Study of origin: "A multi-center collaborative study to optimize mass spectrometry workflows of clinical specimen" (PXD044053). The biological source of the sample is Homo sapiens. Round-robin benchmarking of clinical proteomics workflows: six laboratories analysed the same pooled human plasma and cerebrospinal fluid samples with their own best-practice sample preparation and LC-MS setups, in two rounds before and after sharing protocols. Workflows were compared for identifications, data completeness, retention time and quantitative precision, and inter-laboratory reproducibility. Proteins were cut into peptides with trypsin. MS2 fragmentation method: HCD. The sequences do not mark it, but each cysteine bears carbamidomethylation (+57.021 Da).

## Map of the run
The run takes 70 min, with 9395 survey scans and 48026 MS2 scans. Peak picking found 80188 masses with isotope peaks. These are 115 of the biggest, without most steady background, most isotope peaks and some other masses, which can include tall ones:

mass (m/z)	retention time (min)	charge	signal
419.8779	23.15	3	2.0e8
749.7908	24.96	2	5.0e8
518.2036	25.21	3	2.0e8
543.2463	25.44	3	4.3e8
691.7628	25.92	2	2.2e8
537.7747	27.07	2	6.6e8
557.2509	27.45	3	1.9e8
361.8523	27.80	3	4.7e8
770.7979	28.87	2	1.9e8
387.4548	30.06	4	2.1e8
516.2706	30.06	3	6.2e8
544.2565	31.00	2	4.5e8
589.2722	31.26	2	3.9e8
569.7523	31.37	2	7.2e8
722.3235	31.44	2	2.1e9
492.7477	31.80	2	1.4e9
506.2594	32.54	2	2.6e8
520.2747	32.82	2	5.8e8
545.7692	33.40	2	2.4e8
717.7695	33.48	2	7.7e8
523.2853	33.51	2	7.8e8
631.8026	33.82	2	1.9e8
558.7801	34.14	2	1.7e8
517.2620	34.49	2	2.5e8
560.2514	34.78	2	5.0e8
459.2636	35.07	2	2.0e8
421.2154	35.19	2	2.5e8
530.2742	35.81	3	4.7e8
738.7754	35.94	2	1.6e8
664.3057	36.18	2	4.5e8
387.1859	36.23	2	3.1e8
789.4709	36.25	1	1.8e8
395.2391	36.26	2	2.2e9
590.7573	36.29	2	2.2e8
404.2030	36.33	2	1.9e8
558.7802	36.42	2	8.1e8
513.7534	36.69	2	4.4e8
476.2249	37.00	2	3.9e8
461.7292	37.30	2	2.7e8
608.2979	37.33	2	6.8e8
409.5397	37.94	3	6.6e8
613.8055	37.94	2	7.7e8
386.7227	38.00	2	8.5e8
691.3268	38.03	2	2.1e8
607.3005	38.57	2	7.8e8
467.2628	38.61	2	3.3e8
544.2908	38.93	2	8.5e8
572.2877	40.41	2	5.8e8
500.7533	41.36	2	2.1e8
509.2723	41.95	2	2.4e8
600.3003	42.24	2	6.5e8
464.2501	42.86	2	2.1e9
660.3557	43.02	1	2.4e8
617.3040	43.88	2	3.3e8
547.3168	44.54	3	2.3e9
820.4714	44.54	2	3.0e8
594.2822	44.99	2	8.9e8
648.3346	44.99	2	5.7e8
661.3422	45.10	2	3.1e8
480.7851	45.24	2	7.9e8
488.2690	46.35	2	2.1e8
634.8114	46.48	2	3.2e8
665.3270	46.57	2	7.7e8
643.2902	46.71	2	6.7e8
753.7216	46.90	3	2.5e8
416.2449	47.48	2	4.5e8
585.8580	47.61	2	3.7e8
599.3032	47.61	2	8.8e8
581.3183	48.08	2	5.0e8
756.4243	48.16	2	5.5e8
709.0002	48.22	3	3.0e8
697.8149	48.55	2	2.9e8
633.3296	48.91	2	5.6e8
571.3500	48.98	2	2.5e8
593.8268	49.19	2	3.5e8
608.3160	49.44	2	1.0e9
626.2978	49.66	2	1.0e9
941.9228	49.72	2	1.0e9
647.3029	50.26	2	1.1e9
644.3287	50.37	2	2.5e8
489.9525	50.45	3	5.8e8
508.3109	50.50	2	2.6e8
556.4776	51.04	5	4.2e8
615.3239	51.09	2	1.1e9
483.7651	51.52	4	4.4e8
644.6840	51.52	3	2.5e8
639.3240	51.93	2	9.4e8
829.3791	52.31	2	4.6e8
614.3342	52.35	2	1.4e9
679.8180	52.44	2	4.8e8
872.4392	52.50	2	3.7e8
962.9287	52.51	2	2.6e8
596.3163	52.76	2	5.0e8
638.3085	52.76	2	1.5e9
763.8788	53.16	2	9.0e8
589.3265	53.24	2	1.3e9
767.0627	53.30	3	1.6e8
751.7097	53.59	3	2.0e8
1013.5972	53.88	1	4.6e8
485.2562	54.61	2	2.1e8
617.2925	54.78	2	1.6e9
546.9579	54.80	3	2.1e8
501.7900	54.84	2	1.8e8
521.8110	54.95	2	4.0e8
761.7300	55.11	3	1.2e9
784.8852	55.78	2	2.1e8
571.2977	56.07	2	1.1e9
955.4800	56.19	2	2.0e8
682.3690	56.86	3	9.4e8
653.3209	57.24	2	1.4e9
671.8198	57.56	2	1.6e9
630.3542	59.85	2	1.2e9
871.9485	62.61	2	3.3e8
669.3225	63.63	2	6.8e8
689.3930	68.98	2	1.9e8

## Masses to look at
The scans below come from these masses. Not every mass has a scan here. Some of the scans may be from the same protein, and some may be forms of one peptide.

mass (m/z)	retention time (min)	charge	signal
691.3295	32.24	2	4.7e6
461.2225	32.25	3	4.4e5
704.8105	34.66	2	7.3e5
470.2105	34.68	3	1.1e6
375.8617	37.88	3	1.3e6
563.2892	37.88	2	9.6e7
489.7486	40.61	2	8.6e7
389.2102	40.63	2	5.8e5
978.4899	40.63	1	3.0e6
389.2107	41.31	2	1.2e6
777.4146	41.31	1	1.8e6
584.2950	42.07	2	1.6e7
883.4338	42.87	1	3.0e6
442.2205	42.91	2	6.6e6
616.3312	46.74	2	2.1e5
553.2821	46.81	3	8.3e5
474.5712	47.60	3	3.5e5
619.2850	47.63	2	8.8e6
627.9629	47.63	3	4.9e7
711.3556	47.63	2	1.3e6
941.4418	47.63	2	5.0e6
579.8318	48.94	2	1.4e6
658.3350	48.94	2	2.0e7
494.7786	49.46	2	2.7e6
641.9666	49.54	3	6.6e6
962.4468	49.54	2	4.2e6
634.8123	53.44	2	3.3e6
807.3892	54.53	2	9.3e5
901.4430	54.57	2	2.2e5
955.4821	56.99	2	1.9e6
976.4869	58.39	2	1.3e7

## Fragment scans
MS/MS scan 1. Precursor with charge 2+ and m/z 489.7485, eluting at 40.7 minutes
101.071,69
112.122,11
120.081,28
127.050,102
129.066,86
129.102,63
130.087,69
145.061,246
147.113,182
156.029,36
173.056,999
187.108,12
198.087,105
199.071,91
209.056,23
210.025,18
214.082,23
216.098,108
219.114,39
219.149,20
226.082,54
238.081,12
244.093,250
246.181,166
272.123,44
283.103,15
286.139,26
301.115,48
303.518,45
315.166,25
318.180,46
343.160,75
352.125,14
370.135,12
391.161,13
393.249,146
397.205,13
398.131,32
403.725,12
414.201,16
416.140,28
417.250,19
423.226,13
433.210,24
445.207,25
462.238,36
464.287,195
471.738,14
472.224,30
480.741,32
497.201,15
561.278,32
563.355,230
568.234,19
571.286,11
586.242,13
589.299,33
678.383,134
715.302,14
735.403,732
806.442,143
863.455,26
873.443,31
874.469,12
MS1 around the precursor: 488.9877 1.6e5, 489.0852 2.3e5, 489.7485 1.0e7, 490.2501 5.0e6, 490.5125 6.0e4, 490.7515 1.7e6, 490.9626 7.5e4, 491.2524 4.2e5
Hits:
- DGAGDVAFVK - 99%
Protein: Serotransferrin (TF, P02787)
Explained peaks: 101.071 internal GA-CO, 120.081 imm. F, 129.066 internal GA, 129.102 y1-H2O, 130.087 y1-NH3, 145.061 a2, 147.113 y1, 173.056 b2, 216.098 a3, 219.114 internal AF, 226.082 b3-H2O, 244.093 b3, 246.181 y2, 272.123 internal GDV, 283.103 b4-H2O, 286.139 internal DVA, 301.115 b4, 318.180 internal VAF, 343.160 internal AGDV, 393.249 y3, 398.131 b5-H2O, 403.725 y8++, 416.140 b5, 417.250 internal VAFV, 423.226 y9-H2O++, 433.210 internal DVAF, 464.287 y4, 480.741 precursor-H2O++, 497.201 b6-H2O, 563.355 y5, 568.234 b7-H2O, 586.242 b7, 678.383 y6, 715.302 b8-H2O, 735.403 y7, 806.442 y8, 863.455 y9

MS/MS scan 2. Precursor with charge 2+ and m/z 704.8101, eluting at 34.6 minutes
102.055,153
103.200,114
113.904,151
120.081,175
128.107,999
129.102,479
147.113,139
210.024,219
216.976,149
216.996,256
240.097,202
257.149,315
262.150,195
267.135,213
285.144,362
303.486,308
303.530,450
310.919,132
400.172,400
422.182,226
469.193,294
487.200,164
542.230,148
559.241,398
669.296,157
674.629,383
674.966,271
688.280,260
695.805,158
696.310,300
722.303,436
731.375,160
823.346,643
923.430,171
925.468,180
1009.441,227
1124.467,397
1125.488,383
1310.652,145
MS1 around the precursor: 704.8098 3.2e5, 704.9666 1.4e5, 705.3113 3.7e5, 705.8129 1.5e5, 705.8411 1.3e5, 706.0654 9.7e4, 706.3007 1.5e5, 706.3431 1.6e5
Hits:
- [Acetyl]-LEDSVTYHCSR - 90%
Protein: Complement factor B (CFB, P00751)
Explained peaks: 102.055 imm. E, 128.107 a1, 257.149 a2, 262.150 y2, 267.135 b2-H2O, 285.144 b2, 400.172 b3, 422.182 y3, 469.193 b4-H2O, 487.200 b4, 559.241 y4, 669.296 b6-H2O, 695.805 precursor-H2O++, 696.310 precursor-NH3++, 722.303 y5, 823.346 y6, 1009.441 y8, 1124.467 y9

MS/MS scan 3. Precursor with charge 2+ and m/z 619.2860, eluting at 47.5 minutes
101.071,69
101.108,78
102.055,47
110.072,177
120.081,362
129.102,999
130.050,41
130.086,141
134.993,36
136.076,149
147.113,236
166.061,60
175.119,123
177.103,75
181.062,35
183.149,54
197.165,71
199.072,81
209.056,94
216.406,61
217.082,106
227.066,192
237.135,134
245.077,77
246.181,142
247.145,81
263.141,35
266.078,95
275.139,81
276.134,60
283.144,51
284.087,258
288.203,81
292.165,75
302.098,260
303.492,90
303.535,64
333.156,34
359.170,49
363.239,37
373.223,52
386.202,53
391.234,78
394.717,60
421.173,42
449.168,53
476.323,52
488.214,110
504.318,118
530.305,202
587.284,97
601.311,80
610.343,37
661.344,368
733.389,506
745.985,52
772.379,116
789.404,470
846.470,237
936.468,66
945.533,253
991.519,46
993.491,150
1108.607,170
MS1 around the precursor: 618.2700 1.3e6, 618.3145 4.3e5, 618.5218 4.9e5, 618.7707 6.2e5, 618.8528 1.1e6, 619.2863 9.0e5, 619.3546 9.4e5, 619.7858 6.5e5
Hits:
- [Acetyl]-DSGFQMNQLR - 80%
Protein: Serotransferrin (TF, P02787), if the peptide is right
Explained peaks: 101.071 imm. Q, 120.081 imm. F, 130.050 a1, 175.119 y1, 217.082 a2, 227.066 b2-H2O, 245.077 b2, 284.087 b3-H2O, 288.203 y2, 302.098 b3, 333.156 internal GFQ, 421.173 a4, 449.168 b4, 530.305 y4, 661.344 y5, 772.379 y6-NH3, 789.404 y6, 936.468 y7, 993.491 y8

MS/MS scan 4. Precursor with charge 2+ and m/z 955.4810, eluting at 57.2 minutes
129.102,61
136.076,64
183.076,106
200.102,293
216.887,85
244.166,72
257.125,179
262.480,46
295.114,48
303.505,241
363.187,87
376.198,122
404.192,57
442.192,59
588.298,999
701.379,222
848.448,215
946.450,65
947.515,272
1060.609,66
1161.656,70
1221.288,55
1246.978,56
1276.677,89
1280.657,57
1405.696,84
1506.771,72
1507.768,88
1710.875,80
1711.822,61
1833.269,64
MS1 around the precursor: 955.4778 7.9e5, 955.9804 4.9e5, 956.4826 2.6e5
Hits:
- AQGFTEDTIVFLPQTDK - 99%
Protein: Prostaglandin-H2 D-isomerase (PTGDS, P41222)
Explained peaks: 129.102 y1-H2O, 183.076 b2-NH3, 200.102 b2, 257.125 b3, 363.187 y3, 376.198 a4, 404.192 b4, 442.192 internal PQTD, 588.298 y5, 701.379 y6, 848.448 y7, 947.515 y8, 1060.609 y9, 1161.656 y10, 1276.677 y11, 1405.696 y12, 1506.771 y13, 1507.768 y13 iso1, 1710.875 y15

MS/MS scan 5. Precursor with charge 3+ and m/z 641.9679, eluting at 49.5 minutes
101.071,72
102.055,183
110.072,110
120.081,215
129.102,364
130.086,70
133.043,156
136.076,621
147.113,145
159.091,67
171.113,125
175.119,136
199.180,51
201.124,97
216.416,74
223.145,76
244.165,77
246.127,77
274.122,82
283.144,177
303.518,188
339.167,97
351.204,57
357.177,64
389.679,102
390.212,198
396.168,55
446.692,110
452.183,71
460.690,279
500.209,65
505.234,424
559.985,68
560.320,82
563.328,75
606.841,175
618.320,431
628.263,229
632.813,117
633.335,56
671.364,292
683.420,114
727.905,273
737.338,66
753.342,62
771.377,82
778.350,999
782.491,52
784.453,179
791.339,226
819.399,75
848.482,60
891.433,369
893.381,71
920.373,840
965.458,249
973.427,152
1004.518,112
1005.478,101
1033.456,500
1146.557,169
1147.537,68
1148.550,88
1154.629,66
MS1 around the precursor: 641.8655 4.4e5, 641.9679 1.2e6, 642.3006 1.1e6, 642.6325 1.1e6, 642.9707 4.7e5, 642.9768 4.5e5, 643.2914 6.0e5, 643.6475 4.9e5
Hits:
- [Acetyl]-ADRDQYELLCLDNTR - 60%
Protein: Serotransferrin (TF, P02787), if the peptide is right
Explained peaks: 101.071 imm. Q, 102.055 imm. E, 133.043 imm. C(cam), 136.076 imm. Y, 175.119 y1, 246.127 internal LC-CO, 274.122 internal LC, 389.679 y6++, 390.212 y3, 396.168 b6++, 460.690 b7++, 500.209 b4, 505.234 y4, 618.320 y5, 628.263 b5, 778.350 y6, 791.339 b6, 891.433 y7, 920.373 b7, 1004.518 y8, 1033.456 b8

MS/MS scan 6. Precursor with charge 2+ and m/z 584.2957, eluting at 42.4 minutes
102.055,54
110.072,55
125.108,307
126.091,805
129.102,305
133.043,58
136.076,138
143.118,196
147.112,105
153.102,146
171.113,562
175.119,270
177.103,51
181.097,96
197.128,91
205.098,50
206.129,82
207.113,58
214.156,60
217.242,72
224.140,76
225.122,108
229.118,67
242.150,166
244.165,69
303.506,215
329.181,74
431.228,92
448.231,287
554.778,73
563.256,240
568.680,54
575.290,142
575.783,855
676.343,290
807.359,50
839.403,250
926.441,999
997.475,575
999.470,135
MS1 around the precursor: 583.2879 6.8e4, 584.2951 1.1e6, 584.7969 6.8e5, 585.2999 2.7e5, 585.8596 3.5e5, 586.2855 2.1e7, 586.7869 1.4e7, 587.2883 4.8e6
Hits:
- [Acetyl]-KASYLDCIR - 90%
Protein: Serotransferrin (TF, P02787)
Explained peaks: 133.043 imm. C(cam), 136.076 imm. Y, 143.118 a1, 171.113 b1, 175.119 y1, 214.156 a2, 224.140 b2-H2O, 225.122 b2-NH3, 229.118 internal LD, 242.150 b2, 329.181 b3, 448.231 y3, 563.256 y4, 575.290 precursor-H2O++, 575.783 precursor-NH3++, 676.343 y5, 839.403 y6, 926.441 y7, 997.475 y8

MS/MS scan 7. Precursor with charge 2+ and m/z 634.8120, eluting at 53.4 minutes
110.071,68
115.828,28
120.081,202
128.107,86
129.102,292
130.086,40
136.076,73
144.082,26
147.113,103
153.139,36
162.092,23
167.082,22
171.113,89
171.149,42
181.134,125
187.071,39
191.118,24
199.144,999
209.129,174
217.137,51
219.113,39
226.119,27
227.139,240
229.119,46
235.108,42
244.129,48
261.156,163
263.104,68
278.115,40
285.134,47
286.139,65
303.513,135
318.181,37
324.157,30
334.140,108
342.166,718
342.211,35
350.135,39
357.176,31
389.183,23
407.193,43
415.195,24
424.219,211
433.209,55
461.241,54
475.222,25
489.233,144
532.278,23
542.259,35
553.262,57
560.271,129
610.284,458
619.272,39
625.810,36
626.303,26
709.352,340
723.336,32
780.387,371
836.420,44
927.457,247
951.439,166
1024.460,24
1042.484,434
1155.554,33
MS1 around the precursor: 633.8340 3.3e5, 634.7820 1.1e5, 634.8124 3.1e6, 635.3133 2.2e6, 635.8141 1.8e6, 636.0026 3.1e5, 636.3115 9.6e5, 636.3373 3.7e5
Hits:
- [Acetyl]-ALDFAVGEYNK - 85%
Protein: Cystatin-C (CST3, P01034)
Explained peaks: 120.081 imm. F, 129.102 y1-H2O, 130.086 y1-NH3, 136.076 imm. Y, 147.113 y1, 171.113 internal AV, 187.071 internal GE, 191.118 internal FA-CO, 199.144 a2, 209.129 b2-H2O, 219.113 internal FA, 227.139 b2, 229.119 internal LD, 235.108 internal DF-CO, 244.129 y2-NH3, 261.156 y2, 263.104 internal DF, 278.115 internal YN, 286.139 internal VGE, 318.181 internal FAV, 324.157 b3-H2O, 334.140 internal DFA, 342.166 b3, 350.135 internal GEY, 357.176 internal AVGE, 407.193 y3-NH3, 424.219 y3, 433.209 internal DFAV, 461.241 a4, 489.233 b4, 532.278 a5, 542.259 b5-H2O, 553.262 y4, 560.271 b5, 610.284 y5, 625.810 precursor-H2O++, 626.303 precursor-NH3++, 709.352 y6, 780.387 y7, 927.457 y8, 1042.484 y9

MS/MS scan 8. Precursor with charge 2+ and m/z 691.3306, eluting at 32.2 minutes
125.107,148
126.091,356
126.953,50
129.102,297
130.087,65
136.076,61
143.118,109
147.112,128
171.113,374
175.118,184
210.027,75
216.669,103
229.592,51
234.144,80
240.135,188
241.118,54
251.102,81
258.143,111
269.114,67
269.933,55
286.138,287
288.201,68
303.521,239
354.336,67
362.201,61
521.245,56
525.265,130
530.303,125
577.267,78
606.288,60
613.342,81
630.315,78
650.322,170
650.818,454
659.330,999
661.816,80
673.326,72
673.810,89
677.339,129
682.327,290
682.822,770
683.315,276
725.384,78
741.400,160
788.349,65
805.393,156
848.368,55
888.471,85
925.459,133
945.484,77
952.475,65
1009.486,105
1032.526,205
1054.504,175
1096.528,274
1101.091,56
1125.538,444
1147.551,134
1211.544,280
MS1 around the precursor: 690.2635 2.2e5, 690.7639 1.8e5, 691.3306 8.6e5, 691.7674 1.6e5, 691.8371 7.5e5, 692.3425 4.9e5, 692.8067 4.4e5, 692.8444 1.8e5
Hits:
- [Acetyl]-KDSGFQM[Oxidation]NQLR - 85%
Protein: Serotransferrin (TF, P02787)
Explained peaks: 143.118 a1, 171.113 b1, 175.118 y1, 258.143 a2, 269.114 b2-NH3, 286.138 b2, 288.201 y2, 530.303 y4, 577.267 b5, 606.288 y10++, 613.342 y5-CH4SO, 659.330 precursor-CH4SO++, 677.339 y5, 682.327 precursor-H2O++, 682.822 precursor-NH3++, 741.400 y6-CH4SO, 805.393 y6, 888.471 y7-CH4SO, 945.484 y8-CH4SO, 952.475 y7, 1009.486 y8, 1032.526 y9-CH4SO, 1096.528 y9, 1147.551 y10-CH4SO, 1211.544 y10

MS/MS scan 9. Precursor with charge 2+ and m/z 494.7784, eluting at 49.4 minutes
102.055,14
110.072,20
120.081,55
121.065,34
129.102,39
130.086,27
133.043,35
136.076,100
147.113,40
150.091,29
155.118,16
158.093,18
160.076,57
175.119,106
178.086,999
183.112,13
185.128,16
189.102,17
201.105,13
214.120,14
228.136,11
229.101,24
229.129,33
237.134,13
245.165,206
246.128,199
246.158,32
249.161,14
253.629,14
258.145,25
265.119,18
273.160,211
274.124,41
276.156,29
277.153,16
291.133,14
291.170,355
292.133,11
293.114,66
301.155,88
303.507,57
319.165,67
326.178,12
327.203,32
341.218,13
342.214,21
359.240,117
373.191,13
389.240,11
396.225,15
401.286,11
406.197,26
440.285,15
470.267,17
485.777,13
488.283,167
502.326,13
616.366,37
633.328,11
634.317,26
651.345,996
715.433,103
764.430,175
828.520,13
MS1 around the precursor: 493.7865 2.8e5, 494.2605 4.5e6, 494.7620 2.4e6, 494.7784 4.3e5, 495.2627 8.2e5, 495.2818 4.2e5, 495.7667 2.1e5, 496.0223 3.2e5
Hits:
- CLVNLIEK - 90%
Protein: Complement factor B (CFB, P00751)
Explained peaks: 102.055 imm. E, 129.102 y1-H2O, 130.086 y1-NH3, 133.043 a1, 147.113 y1, 246.128 a2, 258.145 y2-H2O, 274.124 b2, 276.156 y2, 373.191 b3, 389.240 y3, 485.777 precursor-H2O++, 502.326 y4, 616.366 y5, 715.433 y6, 828.520 y7

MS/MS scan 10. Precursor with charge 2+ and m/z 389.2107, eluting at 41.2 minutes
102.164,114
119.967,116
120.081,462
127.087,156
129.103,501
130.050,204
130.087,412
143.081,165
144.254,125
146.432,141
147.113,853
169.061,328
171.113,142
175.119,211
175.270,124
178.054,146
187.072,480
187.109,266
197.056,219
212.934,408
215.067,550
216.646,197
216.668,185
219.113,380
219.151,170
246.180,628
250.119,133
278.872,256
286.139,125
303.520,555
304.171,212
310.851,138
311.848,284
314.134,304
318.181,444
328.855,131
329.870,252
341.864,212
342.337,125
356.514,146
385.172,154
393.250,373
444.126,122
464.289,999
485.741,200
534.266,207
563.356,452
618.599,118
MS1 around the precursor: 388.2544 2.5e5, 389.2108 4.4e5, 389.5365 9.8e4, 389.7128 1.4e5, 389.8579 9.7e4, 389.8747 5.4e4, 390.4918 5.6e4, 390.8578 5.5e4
Against scan 1, this peptide measures about 201.08 Da lighter. Shared peaks include that scan's y1, y2, y3, y4 and y5. Moved by the same mass: scan 1's b5 to 215.067 (b2 here), b7 to 385.172 (b4 here).
Hits:
- [Acetyl]-GDVAFVK - 85%
Protein: Serotransferrin (TF, P02787) (or a close relative)
Explained peaks: 120.081 imm. F, 129.103 y1-H2O, 130.087 y1-NH3, 147.113 y1, 171.113 internal VA, 187.072 a2, 197.056 b2-H2O, 215.067 b2, 219.113 internal AF, 246.180 y2, 286.139 a3, 314.134 b3, 318.181 internal VAF, 385.172 b4, 393.250 y3, 464.289 y4, 563.356 y5

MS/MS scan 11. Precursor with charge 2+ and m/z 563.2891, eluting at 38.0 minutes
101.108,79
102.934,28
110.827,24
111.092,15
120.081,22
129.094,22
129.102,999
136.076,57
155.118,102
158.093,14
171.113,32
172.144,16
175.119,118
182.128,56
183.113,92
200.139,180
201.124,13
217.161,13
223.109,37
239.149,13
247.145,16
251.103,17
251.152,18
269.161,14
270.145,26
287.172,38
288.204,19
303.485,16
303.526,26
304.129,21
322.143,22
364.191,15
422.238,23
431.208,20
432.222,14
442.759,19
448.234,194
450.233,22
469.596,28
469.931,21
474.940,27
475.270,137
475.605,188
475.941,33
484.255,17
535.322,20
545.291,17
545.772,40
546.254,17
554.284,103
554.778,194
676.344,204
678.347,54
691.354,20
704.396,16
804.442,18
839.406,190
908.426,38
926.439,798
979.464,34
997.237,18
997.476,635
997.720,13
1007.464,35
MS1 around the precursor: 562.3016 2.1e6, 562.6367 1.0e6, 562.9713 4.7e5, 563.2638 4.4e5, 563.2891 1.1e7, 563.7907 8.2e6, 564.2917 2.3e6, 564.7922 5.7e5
Compared with scan 6, this peptide measures about 42.01 Da lighter. The peaks in common include scan 6's y1, y3, y5, y6, y7 and y8. Moved by the same mass: scan 6's b2 to 200.139, b3 to 287.172.
Hits:
- KASYLDCIR - 99%
Protein: Serotransferrin (TF, P02787)
Explained peaks: 101.108 a1, 136.076 imm. Y, 158.093 y1-NH3, 172.144 a2, 175.119 y1, 182.128 b2-H2O, 183.113 b2-NH3, 200.139 b2, 223.109 internal SY-CO, 251.103 internal SY, 269.161 b3-H2O, 270.145 b3-NH3, 287.172 b3, 288.204 y2, 422.238 a4, 431.208 y3-NH3, 432.222 b4-H2O, 448.234 y3, 450.233 b4, 554.284 precursor-H2O++, 554.778 precursor-NH3++, 676.344 y5, 678.347 b6, 839.406 y6, 908.426 y7-H2O, 926.439 y7, 979.464 y8-H2O, 997.476 y8

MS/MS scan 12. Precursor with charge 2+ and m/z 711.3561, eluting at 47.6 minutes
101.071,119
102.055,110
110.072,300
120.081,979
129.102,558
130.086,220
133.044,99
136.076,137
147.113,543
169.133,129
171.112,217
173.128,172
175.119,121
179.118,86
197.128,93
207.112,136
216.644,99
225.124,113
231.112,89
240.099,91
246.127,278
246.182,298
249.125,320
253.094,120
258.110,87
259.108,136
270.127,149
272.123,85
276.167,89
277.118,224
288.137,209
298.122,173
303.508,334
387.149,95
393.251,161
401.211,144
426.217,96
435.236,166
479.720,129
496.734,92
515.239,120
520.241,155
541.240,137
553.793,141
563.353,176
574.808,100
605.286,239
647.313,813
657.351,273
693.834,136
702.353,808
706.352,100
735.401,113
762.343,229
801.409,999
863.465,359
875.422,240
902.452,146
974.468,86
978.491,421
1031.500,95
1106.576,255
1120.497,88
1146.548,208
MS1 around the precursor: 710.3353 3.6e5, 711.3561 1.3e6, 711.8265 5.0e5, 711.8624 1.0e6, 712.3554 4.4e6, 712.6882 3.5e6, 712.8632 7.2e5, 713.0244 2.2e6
Compared with scan 10, the neutral mass is about 644.29 Da heavier. Recurring here: scan 10's y1, y2, y3 and y5.
Hits:
- [Acetyl]-CLKDGAGDVAFVK - 90%
Protein: Serotransferrin (TF, P02787)
Explained peaks: 120.081 imm. F, 129.102 y1-H2O, 130.086 y1-NH3, 133.044 imm. C(cam), 147.113 y1, 246.182 y2, 272.123 internal GDV, 288.137 a2, 298.122 b2-H2O, 393.251 y3, 426.217 b3-H2O, 479.720 b9++, 515.239 b10++, 541.240 b4-H2O, 553.793 y11++, 563.353 y5, 702.353 precursor-H2O++, 735.401 y7, 863.465 y9, 978.491 y10, 1106.576 y11

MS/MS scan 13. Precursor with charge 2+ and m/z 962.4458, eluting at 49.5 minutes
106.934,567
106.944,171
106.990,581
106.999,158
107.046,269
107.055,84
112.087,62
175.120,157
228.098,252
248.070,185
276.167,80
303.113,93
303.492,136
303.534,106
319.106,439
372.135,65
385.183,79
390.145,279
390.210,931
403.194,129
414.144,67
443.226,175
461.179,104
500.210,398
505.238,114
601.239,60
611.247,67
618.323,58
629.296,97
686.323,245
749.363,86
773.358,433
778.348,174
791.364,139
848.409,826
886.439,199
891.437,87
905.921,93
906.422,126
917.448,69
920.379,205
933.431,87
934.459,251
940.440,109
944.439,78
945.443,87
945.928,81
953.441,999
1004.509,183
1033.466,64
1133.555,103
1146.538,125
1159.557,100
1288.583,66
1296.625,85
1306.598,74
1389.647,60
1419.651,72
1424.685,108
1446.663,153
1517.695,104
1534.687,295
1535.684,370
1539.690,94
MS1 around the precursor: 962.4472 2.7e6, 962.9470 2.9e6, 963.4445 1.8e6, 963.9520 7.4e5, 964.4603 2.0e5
Hits:
- [Acetyl]-ADRDQYELLCLDNTR - 85%
Protein: Serotransferrin (TF, P02787)
Explained peaks: 112.087 imm. R-NH3, 175.120 y1, 276.167 y2, 385.183 b3, 390.210 y3, 500.210 b4, 505.238 y4, 611.247 b5-NH3, 618.323 y5, 778.348 y6, 848.409 y13++, 891.437 y7, 905.921 y14++, 906.422 y14++ iso1, 920.379 b7, 953.441 precursor-H2O++, 1004.509 y8, 1033.466 b8, 1133.555 y9, 1146.538 b9, 1288.583 b10-H2O, 1296.625 y10, 1306.598 b10, 1419.651 b11, 1424.685 y11, 1534.687 b12, 1535.684 b12 iso1, 1539.690 y12

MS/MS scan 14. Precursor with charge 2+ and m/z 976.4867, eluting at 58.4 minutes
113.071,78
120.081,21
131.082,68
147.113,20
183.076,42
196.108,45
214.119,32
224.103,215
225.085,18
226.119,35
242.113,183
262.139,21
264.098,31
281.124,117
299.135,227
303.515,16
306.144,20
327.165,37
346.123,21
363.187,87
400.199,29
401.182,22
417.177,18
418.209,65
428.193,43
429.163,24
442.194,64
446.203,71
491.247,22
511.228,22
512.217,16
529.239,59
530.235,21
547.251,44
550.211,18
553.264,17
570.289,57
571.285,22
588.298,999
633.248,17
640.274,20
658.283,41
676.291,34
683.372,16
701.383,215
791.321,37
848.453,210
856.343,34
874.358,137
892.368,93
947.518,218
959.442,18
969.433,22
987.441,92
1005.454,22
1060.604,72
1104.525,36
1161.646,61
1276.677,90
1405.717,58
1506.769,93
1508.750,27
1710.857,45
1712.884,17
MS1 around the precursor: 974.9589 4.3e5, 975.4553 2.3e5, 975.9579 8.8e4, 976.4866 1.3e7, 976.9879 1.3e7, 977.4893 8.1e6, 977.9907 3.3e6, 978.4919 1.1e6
Relative to scan 4, this peptide measures about 42.01 Da heavier. Shared peaks include that scan's y7, y8, y9, y10, y11, y12, y13 and y15. Shifted by that mass: scan 4's b2 to 242.113, b3 to 299.135, b4 to 446.203.
Hits:
- [Acetyl]-AQGFTEDTIVFLPQTDK - 70%
Protein: Prostaglandin-H2 D-isomerase (PTGDS, P41222), if the peptide is right
Explained peaks: 120.081 imm. F, 147.113 y1, 214.119 a2, 224.103 b2-H2O, 225.085 b2-NH3, 226.119 internal PQ, 242.113 b2, 262.139 y2, 281.124 b3-H2O, 299.135 b3, 306.144 internal GFT, 327.165 internal PQT, 346.123 internal TED, 363.187 y3, 418.209 a4, 428.193 b4-H2O, 442.194 internal PQTD, 446.203 b4, 491.247 y4, 529.239 b5-H2O, 547.251 b5, 570.289 y5-H2O, 588.298 y5, 658.283 b6-H2O, 676.291 b6, 683.372 y6-H2O, 701.383 y6, 791.321 b7, 848.453 y7, 874.358 b8-H2O, 892.368 b8, 947.518 y8, 987.441 b9-H2O, 1005.454 b9, 1060.604 y9, 1104.525 b10, 1161.646 y10, 1276.677 y11, 1405.717 y12, 1506.769 y13, 1710.857 y15

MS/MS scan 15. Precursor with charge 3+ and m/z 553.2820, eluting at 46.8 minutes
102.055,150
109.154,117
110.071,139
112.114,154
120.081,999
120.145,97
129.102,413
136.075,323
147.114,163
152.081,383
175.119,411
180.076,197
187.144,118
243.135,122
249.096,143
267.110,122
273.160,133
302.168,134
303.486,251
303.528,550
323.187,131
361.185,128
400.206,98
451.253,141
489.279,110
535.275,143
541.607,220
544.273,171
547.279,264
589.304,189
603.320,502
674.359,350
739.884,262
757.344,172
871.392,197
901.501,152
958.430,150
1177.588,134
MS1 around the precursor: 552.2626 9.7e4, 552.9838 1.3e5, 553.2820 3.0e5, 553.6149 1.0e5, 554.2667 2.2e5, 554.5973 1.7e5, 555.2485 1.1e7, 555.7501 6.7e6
Hits:
- [Acetyl]-HSTIFENLANKADR - 80%
Protein: Serotransferrin (TF, P02787), if the peptide is right
Explained peaks: 102.055 imm. E, 110.071 imm. H, 120.081 imm. F, 152.081 a1, 175.119 y1, 180.076 b1, 249.096 b2-H2O, 267.110 b2, 302.168 y5++, 361.185 y3, 451.253 y8++, 489.279 y4, 547.279 precursor-H2O+++, 589.304 y10++, 603.320 y5, 674.359 y6, 739.884 y13++, 757.344 b6, 871.392 b7, 901.501 y8, 1177.588 y10

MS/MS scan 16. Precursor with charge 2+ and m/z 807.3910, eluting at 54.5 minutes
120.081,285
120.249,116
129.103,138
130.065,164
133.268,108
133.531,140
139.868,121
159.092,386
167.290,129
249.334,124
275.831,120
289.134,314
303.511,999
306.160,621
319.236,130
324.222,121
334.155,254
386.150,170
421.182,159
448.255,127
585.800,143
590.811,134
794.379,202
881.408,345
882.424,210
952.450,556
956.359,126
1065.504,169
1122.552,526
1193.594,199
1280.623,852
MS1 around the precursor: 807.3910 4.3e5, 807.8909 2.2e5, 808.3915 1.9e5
Hits:
- WFSAGLASNSSW[Dioxidation]LR - 35%
Protein: Prostaglandin-H2 D-isomerase (PTGDS, P41222), if the peptide is right
Explained peaks: 120.081 imm. F, 159.092 imm. W, 306.160 a2, 334.155 b2, 421.182 b3, 794.379 y6, 881.408 y7, 952.450 y8, 1122.552 y10, 1193.594 y11, 1280.623 y12

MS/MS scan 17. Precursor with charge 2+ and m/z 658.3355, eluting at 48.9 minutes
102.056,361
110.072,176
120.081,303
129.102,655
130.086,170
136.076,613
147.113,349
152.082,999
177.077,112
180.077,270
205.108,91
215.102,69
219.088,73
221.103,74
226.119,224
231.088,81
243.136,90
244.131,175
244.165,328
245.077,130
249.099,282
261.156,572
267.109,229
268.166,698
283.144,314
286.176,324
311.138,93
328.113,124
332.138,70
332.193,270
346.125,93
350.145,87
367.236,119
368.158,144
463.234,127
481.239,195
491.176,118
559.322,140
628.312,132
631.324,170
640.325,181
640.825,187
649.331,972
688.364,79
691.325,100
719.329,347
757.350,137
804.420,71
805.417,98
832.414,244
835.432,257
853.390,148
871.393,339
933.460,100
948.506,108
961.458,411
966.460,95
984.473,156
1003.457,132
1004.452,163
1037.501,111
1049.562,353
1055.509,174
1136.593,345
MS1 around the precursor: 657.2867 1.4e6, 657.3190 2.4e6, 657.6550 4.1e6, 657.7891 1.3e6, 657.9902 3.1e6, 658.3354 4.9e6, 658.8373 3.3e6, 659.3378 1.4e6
Hits:
- [Acetyl]-HSTIFENLANK - 85%
Protein: Serotransferrin (TF, P02787)
Explained peaks: 102.056 imm. E, 110.072 imm. H, 120.081 imm. F, 129.102 y1-H2O, 130.086 y1-NH3, 147.113 y1, 152.082 a1, 180.077 b1, 244.131 y2-NH3, 249.099 b2-H2O, 261.156 y2, 267.109 b2, 332.193 y3, 350.145 b3-H2O, 368.158 b3, 463.234 b4-H2O, 481.239 b4, 559.322 y5, 628.312 b5, 649.331 precursor-H2O++, 688.364 y6, 757.350 b6, 835.432 y7, 853.390 b7-H2O, 871.393 b7, 948.506 y8, 966.460 b8-H2O, 984.473 b8, 1037.501 b9-H2O, 1049.562 y9, 1055.509 b9, 1136.593 y10

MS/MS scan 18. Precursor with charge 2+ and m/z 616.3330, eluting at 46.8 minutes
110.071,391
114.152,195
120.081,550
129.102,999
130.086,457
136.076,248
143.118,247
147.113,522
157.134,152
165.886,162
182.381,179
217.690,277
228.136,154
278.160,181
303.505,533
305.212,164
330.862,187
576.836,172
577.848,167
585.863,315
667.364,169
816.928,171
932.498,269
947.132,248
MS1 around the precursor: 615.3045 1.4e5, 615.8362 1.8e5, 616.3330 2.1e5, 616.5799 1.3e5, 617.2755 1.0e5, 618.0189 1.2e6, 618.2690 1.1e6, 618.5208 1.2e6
Hits: no reliable match

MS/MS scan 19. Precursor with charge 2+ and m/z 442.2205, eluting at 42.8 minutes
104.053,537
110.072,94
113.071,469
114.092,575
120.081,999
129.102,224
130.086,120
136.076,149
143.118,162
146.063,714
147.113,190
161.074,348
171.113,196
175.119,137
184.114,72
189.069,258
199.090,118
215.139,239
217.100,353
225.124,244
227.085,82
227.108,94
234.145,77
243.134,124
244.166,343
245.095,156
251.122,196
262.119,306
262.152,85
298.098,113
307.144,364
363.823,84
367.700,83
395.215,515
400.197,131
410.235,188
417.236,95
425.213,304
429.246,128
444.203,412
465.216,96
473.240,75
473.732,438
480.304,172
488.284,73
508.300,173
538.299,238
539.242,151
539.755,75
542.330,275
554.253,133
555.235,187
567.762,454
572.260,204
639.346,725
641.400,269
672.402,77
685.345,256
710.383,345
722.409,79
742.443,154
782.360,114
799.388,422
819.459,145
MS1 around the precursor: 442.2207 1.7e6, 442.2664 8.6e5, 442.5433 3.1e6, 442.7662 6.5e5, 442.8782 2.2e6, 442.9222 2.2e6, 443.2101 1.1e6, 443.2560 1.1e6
Hits:
- [Delta:H(2)C(2)]-M[Oxidation]ATLYSR - 90%
Protein: Prostaglandin-H2 D-isomerase (PTGDS, P41222)
Explained peaks: 104.053 imm. M, 136.076 imm. Y, 146.063 a1, 175.119 y1, 217.100 a2, 227.085 b2-H2O, 245.095 b2, 262.152 y2, 425.213 y3, 538.299 y4, 639.346 y5, 710.383 y6

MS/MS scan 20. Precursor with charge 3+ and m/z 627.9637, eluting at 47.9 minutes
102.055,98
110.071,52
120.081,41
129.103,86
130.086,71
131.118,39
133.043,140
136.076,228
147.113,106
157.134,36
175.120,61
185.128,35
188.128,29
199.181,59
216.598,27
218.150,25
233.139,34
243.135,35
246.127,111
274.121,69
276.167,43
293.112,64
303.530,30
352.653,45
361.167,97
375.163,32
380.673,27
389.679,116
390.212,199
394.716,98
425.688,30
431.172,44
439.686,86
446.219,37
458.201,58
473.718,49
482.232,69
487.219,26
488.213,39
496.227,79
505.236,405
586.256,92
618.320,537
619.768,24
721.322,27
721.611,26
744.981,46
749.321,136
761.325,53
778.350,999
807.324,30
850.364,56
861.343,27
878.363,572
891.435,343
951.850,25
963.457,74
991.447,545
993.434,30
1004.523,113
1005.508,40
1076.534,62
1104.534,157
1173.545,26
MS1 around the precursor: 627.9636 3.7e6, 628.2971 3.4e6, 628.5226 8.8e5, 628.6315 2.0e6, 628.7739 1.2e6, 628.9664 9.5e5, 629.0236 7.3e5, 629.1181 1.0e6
Relative to scan 13, the neutral mass is about 42.01 Da lighter. Shared peaks include scan 13's y1, y2, y3, y4, y5, y6, y7 and y8. Moved by the same mass: that scan's b4 to 458.201, b7 to 878.363, b8 to 991.447, b9 to 1104.534.
Hits:
- ADRDQYELLCLDNTR - 99%
Protein: Serotransferrin (TF, P02787)
Explained peaks: 102.055 imm. E, 133.043 imm. C(cam), 136.076 imm. Y, 175.120 y1, 243.135 internal EL, 246.127 internal LC-CO, 274.121 internal LC, 276.167 y2, 293.112 internal YE, 375.163 b6++, 380.673 y6-H2O++, 389.679 y6++, 390.212 y3, 431.172 b7-NH3++, 439.686 b7++, 446.219 y7++, 458.201 b4, 488.213 y4-NH3, 496.227 b8++, 505.236 y4, 586.256 b5, 618.320 y5, 721.322 a6, 749.321 b6, 761.325 y6-NH3, 778.350 y6, 850.364 a7, 861.343 b7-NH3, 878.363 b7, 891.435 y7, 963.457 a8, 991.447 b8, 1004.523 y8, 1076.534 a9, 1104.534 b9

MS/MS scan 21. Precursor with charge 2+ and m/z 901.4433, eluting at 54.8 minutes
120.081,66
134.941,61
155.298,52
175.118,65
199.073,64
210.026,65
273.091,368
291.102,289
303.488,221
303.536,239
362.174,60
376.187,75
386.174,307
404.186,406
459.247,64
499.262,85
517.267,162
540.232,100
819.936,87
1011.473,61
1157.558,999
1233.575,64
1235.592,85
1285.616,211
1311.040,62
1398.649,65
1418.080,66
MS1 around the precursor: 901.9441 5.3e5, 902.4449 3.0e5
Hits:
- [Acetyl]-TM[Oxidation]LLQPAGSLGSYSYR - 40%
Protein: Prostaglandin-H2 D-isomerase (PTGDS, P41222), if the peptide is right
Explained peaks: 175.118 y1, 273.091 b2-H2O, 291.102 b2, 376.187 a3, 386.174 b3-H2O, 404.186 b3, 499.262 b4-H2O, 517.267 b4, 1157.558 y11, 1285.616 y12

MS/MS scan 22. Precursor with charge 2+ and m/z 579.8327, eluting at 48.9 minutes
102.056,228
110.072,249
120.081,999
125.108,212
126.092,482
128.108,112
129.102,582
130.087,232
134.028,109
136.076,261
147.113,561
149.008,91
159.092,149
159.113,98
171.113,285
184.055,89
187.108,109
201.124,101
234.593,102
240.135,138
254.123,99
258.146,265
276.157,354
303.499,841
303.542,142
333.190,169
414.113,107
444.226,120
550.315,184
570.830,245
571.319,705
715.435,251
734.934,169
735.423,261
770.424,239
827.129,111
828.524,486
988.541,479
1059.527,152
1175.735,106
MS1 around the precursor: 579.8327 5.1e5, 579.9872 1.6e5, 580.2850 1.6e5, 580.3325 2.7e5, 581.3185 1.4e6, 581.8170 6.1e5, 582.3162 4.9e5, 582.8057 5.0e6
Compared with scan 9, this peptide measures about 170.11 Da heavier. The peaks in common include that scan's y1, y2, y6 and y7. Shifted by that mass: scan 9's b2 to 444.226 (b3 here).
Hits:
- [Acetyl]-KCLVNLIEK - 90%
Protein: Complement factor B (CFB, P00751)
Explained peaks: 102.056 imm. E, 129.102 y1-H2O, 130.087 y1-NH3, 147.113 y1, 171.113 b1, 258.146 y2-H2O, 276.157 y2, 444.226 b3, 570.830 precursor-H2O++, 571.319 precursor-NH3++, 715.435 y6, 770.424 b6, 828.524 y7, 988.541 y8

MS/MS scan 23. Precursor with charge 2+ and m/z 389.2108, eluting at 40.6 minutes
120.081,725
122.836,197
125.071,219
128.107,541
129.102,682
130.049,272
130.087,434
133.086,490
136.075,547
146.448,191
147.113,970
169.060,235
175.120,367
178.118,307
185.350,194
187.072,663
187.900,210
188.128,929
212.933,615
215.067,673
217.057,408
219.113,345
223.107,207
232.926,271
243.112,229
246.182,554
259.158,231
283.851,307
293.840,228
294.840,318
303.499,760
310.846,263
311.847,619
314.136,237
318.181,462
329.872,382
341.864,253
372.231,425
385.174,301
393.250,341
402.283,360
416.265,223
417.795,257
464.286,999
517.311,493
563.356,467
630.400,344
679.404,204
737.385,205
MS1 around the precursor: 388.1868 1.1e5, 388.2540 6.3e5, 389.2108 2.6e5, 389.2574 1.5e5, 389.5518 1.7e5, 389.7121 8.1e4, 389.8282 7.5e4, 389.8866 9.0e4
Same precursor as scan 10. Recurring here: scan 10's b2, b3, b4, y1, y2, y3, y4 and y5.
Hits:
- [Acetyl]-GDVAFVK - 90%
Protein: Serotransferrin (TF, P02787) (or a close relative)
Explained peaks: 120.081 imm. F, 129.102 y1-H2O, 130.087 y1-NH3, 147.113 y1, 187.072 a2, 215.067 b2, 246.182 y2, 314.136 b3, 318.181 internal VAF, 385.174 b4, 393.250 y3, 464.286 y4, 563.356 y5

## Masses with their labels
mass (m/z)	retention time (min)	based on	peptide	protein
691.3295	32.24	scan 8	[Acetyl]-KDSGFQM[Oxidation]NQLR	TF
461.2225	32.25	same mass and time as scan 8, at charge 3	[Acetyl]-KDSGFQM[Oxidation]NQLR	TF
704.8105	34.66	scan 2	[Acetyl]-LEDSVTYHCSR	CFB
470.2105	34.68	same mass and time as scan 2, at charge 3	[Acetyl]-LEDSVTYHCSR	CFB
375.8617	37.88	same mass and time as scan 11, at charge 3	KASYLDCIR	TF
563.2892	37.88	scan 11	KASYLDCIR	TF
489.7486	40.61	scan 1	DGAGDVAFVK	TF
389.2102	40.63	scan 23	[Acetyl]-GDVAFVK	TF (or a close relative)
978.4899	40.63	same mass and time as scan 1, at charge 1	DGAGDVAFVK	TF
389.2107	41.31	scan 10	[Acetyl]-GDVAFVK	TF (or a close relative)
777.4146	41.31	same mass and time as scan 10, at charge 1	[Acetyl]-GDVAFVK	TF (or a close relative)
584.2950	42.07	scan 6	[Acetyl]-KASYLDCIR	TF
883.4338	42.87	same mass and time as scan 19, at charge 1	[Delta:H(2)C(2)]-M[Oxidation]ATLYSR	PTGDS
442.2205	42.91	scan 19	[Delta:H(2)C(2)]-M[Oxidation]ATLYSR	PTGDS
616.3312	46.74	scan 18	not assigned	-
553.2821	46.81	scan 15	[Acetyl]-HSTIFENLANKADR (uncertain)	TF, if the peptide is right
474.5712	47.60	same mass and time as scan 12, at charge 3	[Acetyl]-CLKDGAGDVAFVK	TF
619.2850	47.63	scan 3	[Acetyl]-DSGFQMNQLR (uncertain)	TF, if the peptide is right
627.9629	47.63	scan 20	ADRDQYELLCLDNTR	TF
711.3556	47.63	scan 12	[Acetyl]-CLKDGAGDVAFVK	TF
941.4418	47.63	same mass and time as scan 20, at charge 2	ADRDQYELLCLDNTR	TF
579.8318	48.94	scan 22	[Acetyl]-KCLVNLIEK	CFB
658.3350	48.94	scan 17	[Acetyl]-HSTIFENLANK	TF
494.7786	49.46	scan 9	CLVNLIEK	CFB
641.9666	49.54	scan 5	[Acetyl]-ADRDQYELLCLDNTR (uncertain)	TF, if the peptide is right
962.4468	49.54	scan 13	[Acetyl]-ADRDQYELLCLDNTR	TF
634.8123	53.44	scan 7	[Acetyl]-ALDFAVGEYNK	CST3
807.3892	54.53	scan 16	WFSAGLASNSSW[Dioxidation]LR (only a guess)	PTGDS, if the peptide is right
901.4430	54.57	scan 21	[Acetyl]-TM[Oxidation]LLQPAGSLGSYSYR (only a guess)	PTGDS, if the peptide is right
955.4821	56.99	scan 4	AQGFTEDTIVFLPQTDK	PTGDS
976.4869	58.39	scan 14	[Acetyl]-AQGFTEDTIVFLPQTDK (uncertain)	PTGDS, if the peptide is right

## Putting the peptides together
- Scans 1, 6, 8, 10, 11, 12, 13, 17, 20 and 23: 7 peptides of Serotransferrin (TF, P02787). These scans cover residues 61-69, 122-132 and 213-251 of its 698 residues. 1 of the peptides could also come from a close relative. Scans 3, 5 and 15 may belong here too.
- Scans 2, 9 and 22: 3 peptides of Complement factor B (CFB, P00751). These scans cover residues 183-193 and 291-299 of its 764 residues.
- Scans 4 and 19: 2 peptides of Prostaglandin-H2 D-isomerase (PTGDS, P41222). These scans cover residues 145-151 and 169-185 of its 190 residues. Scans 14, 16 and 21 may belong here too.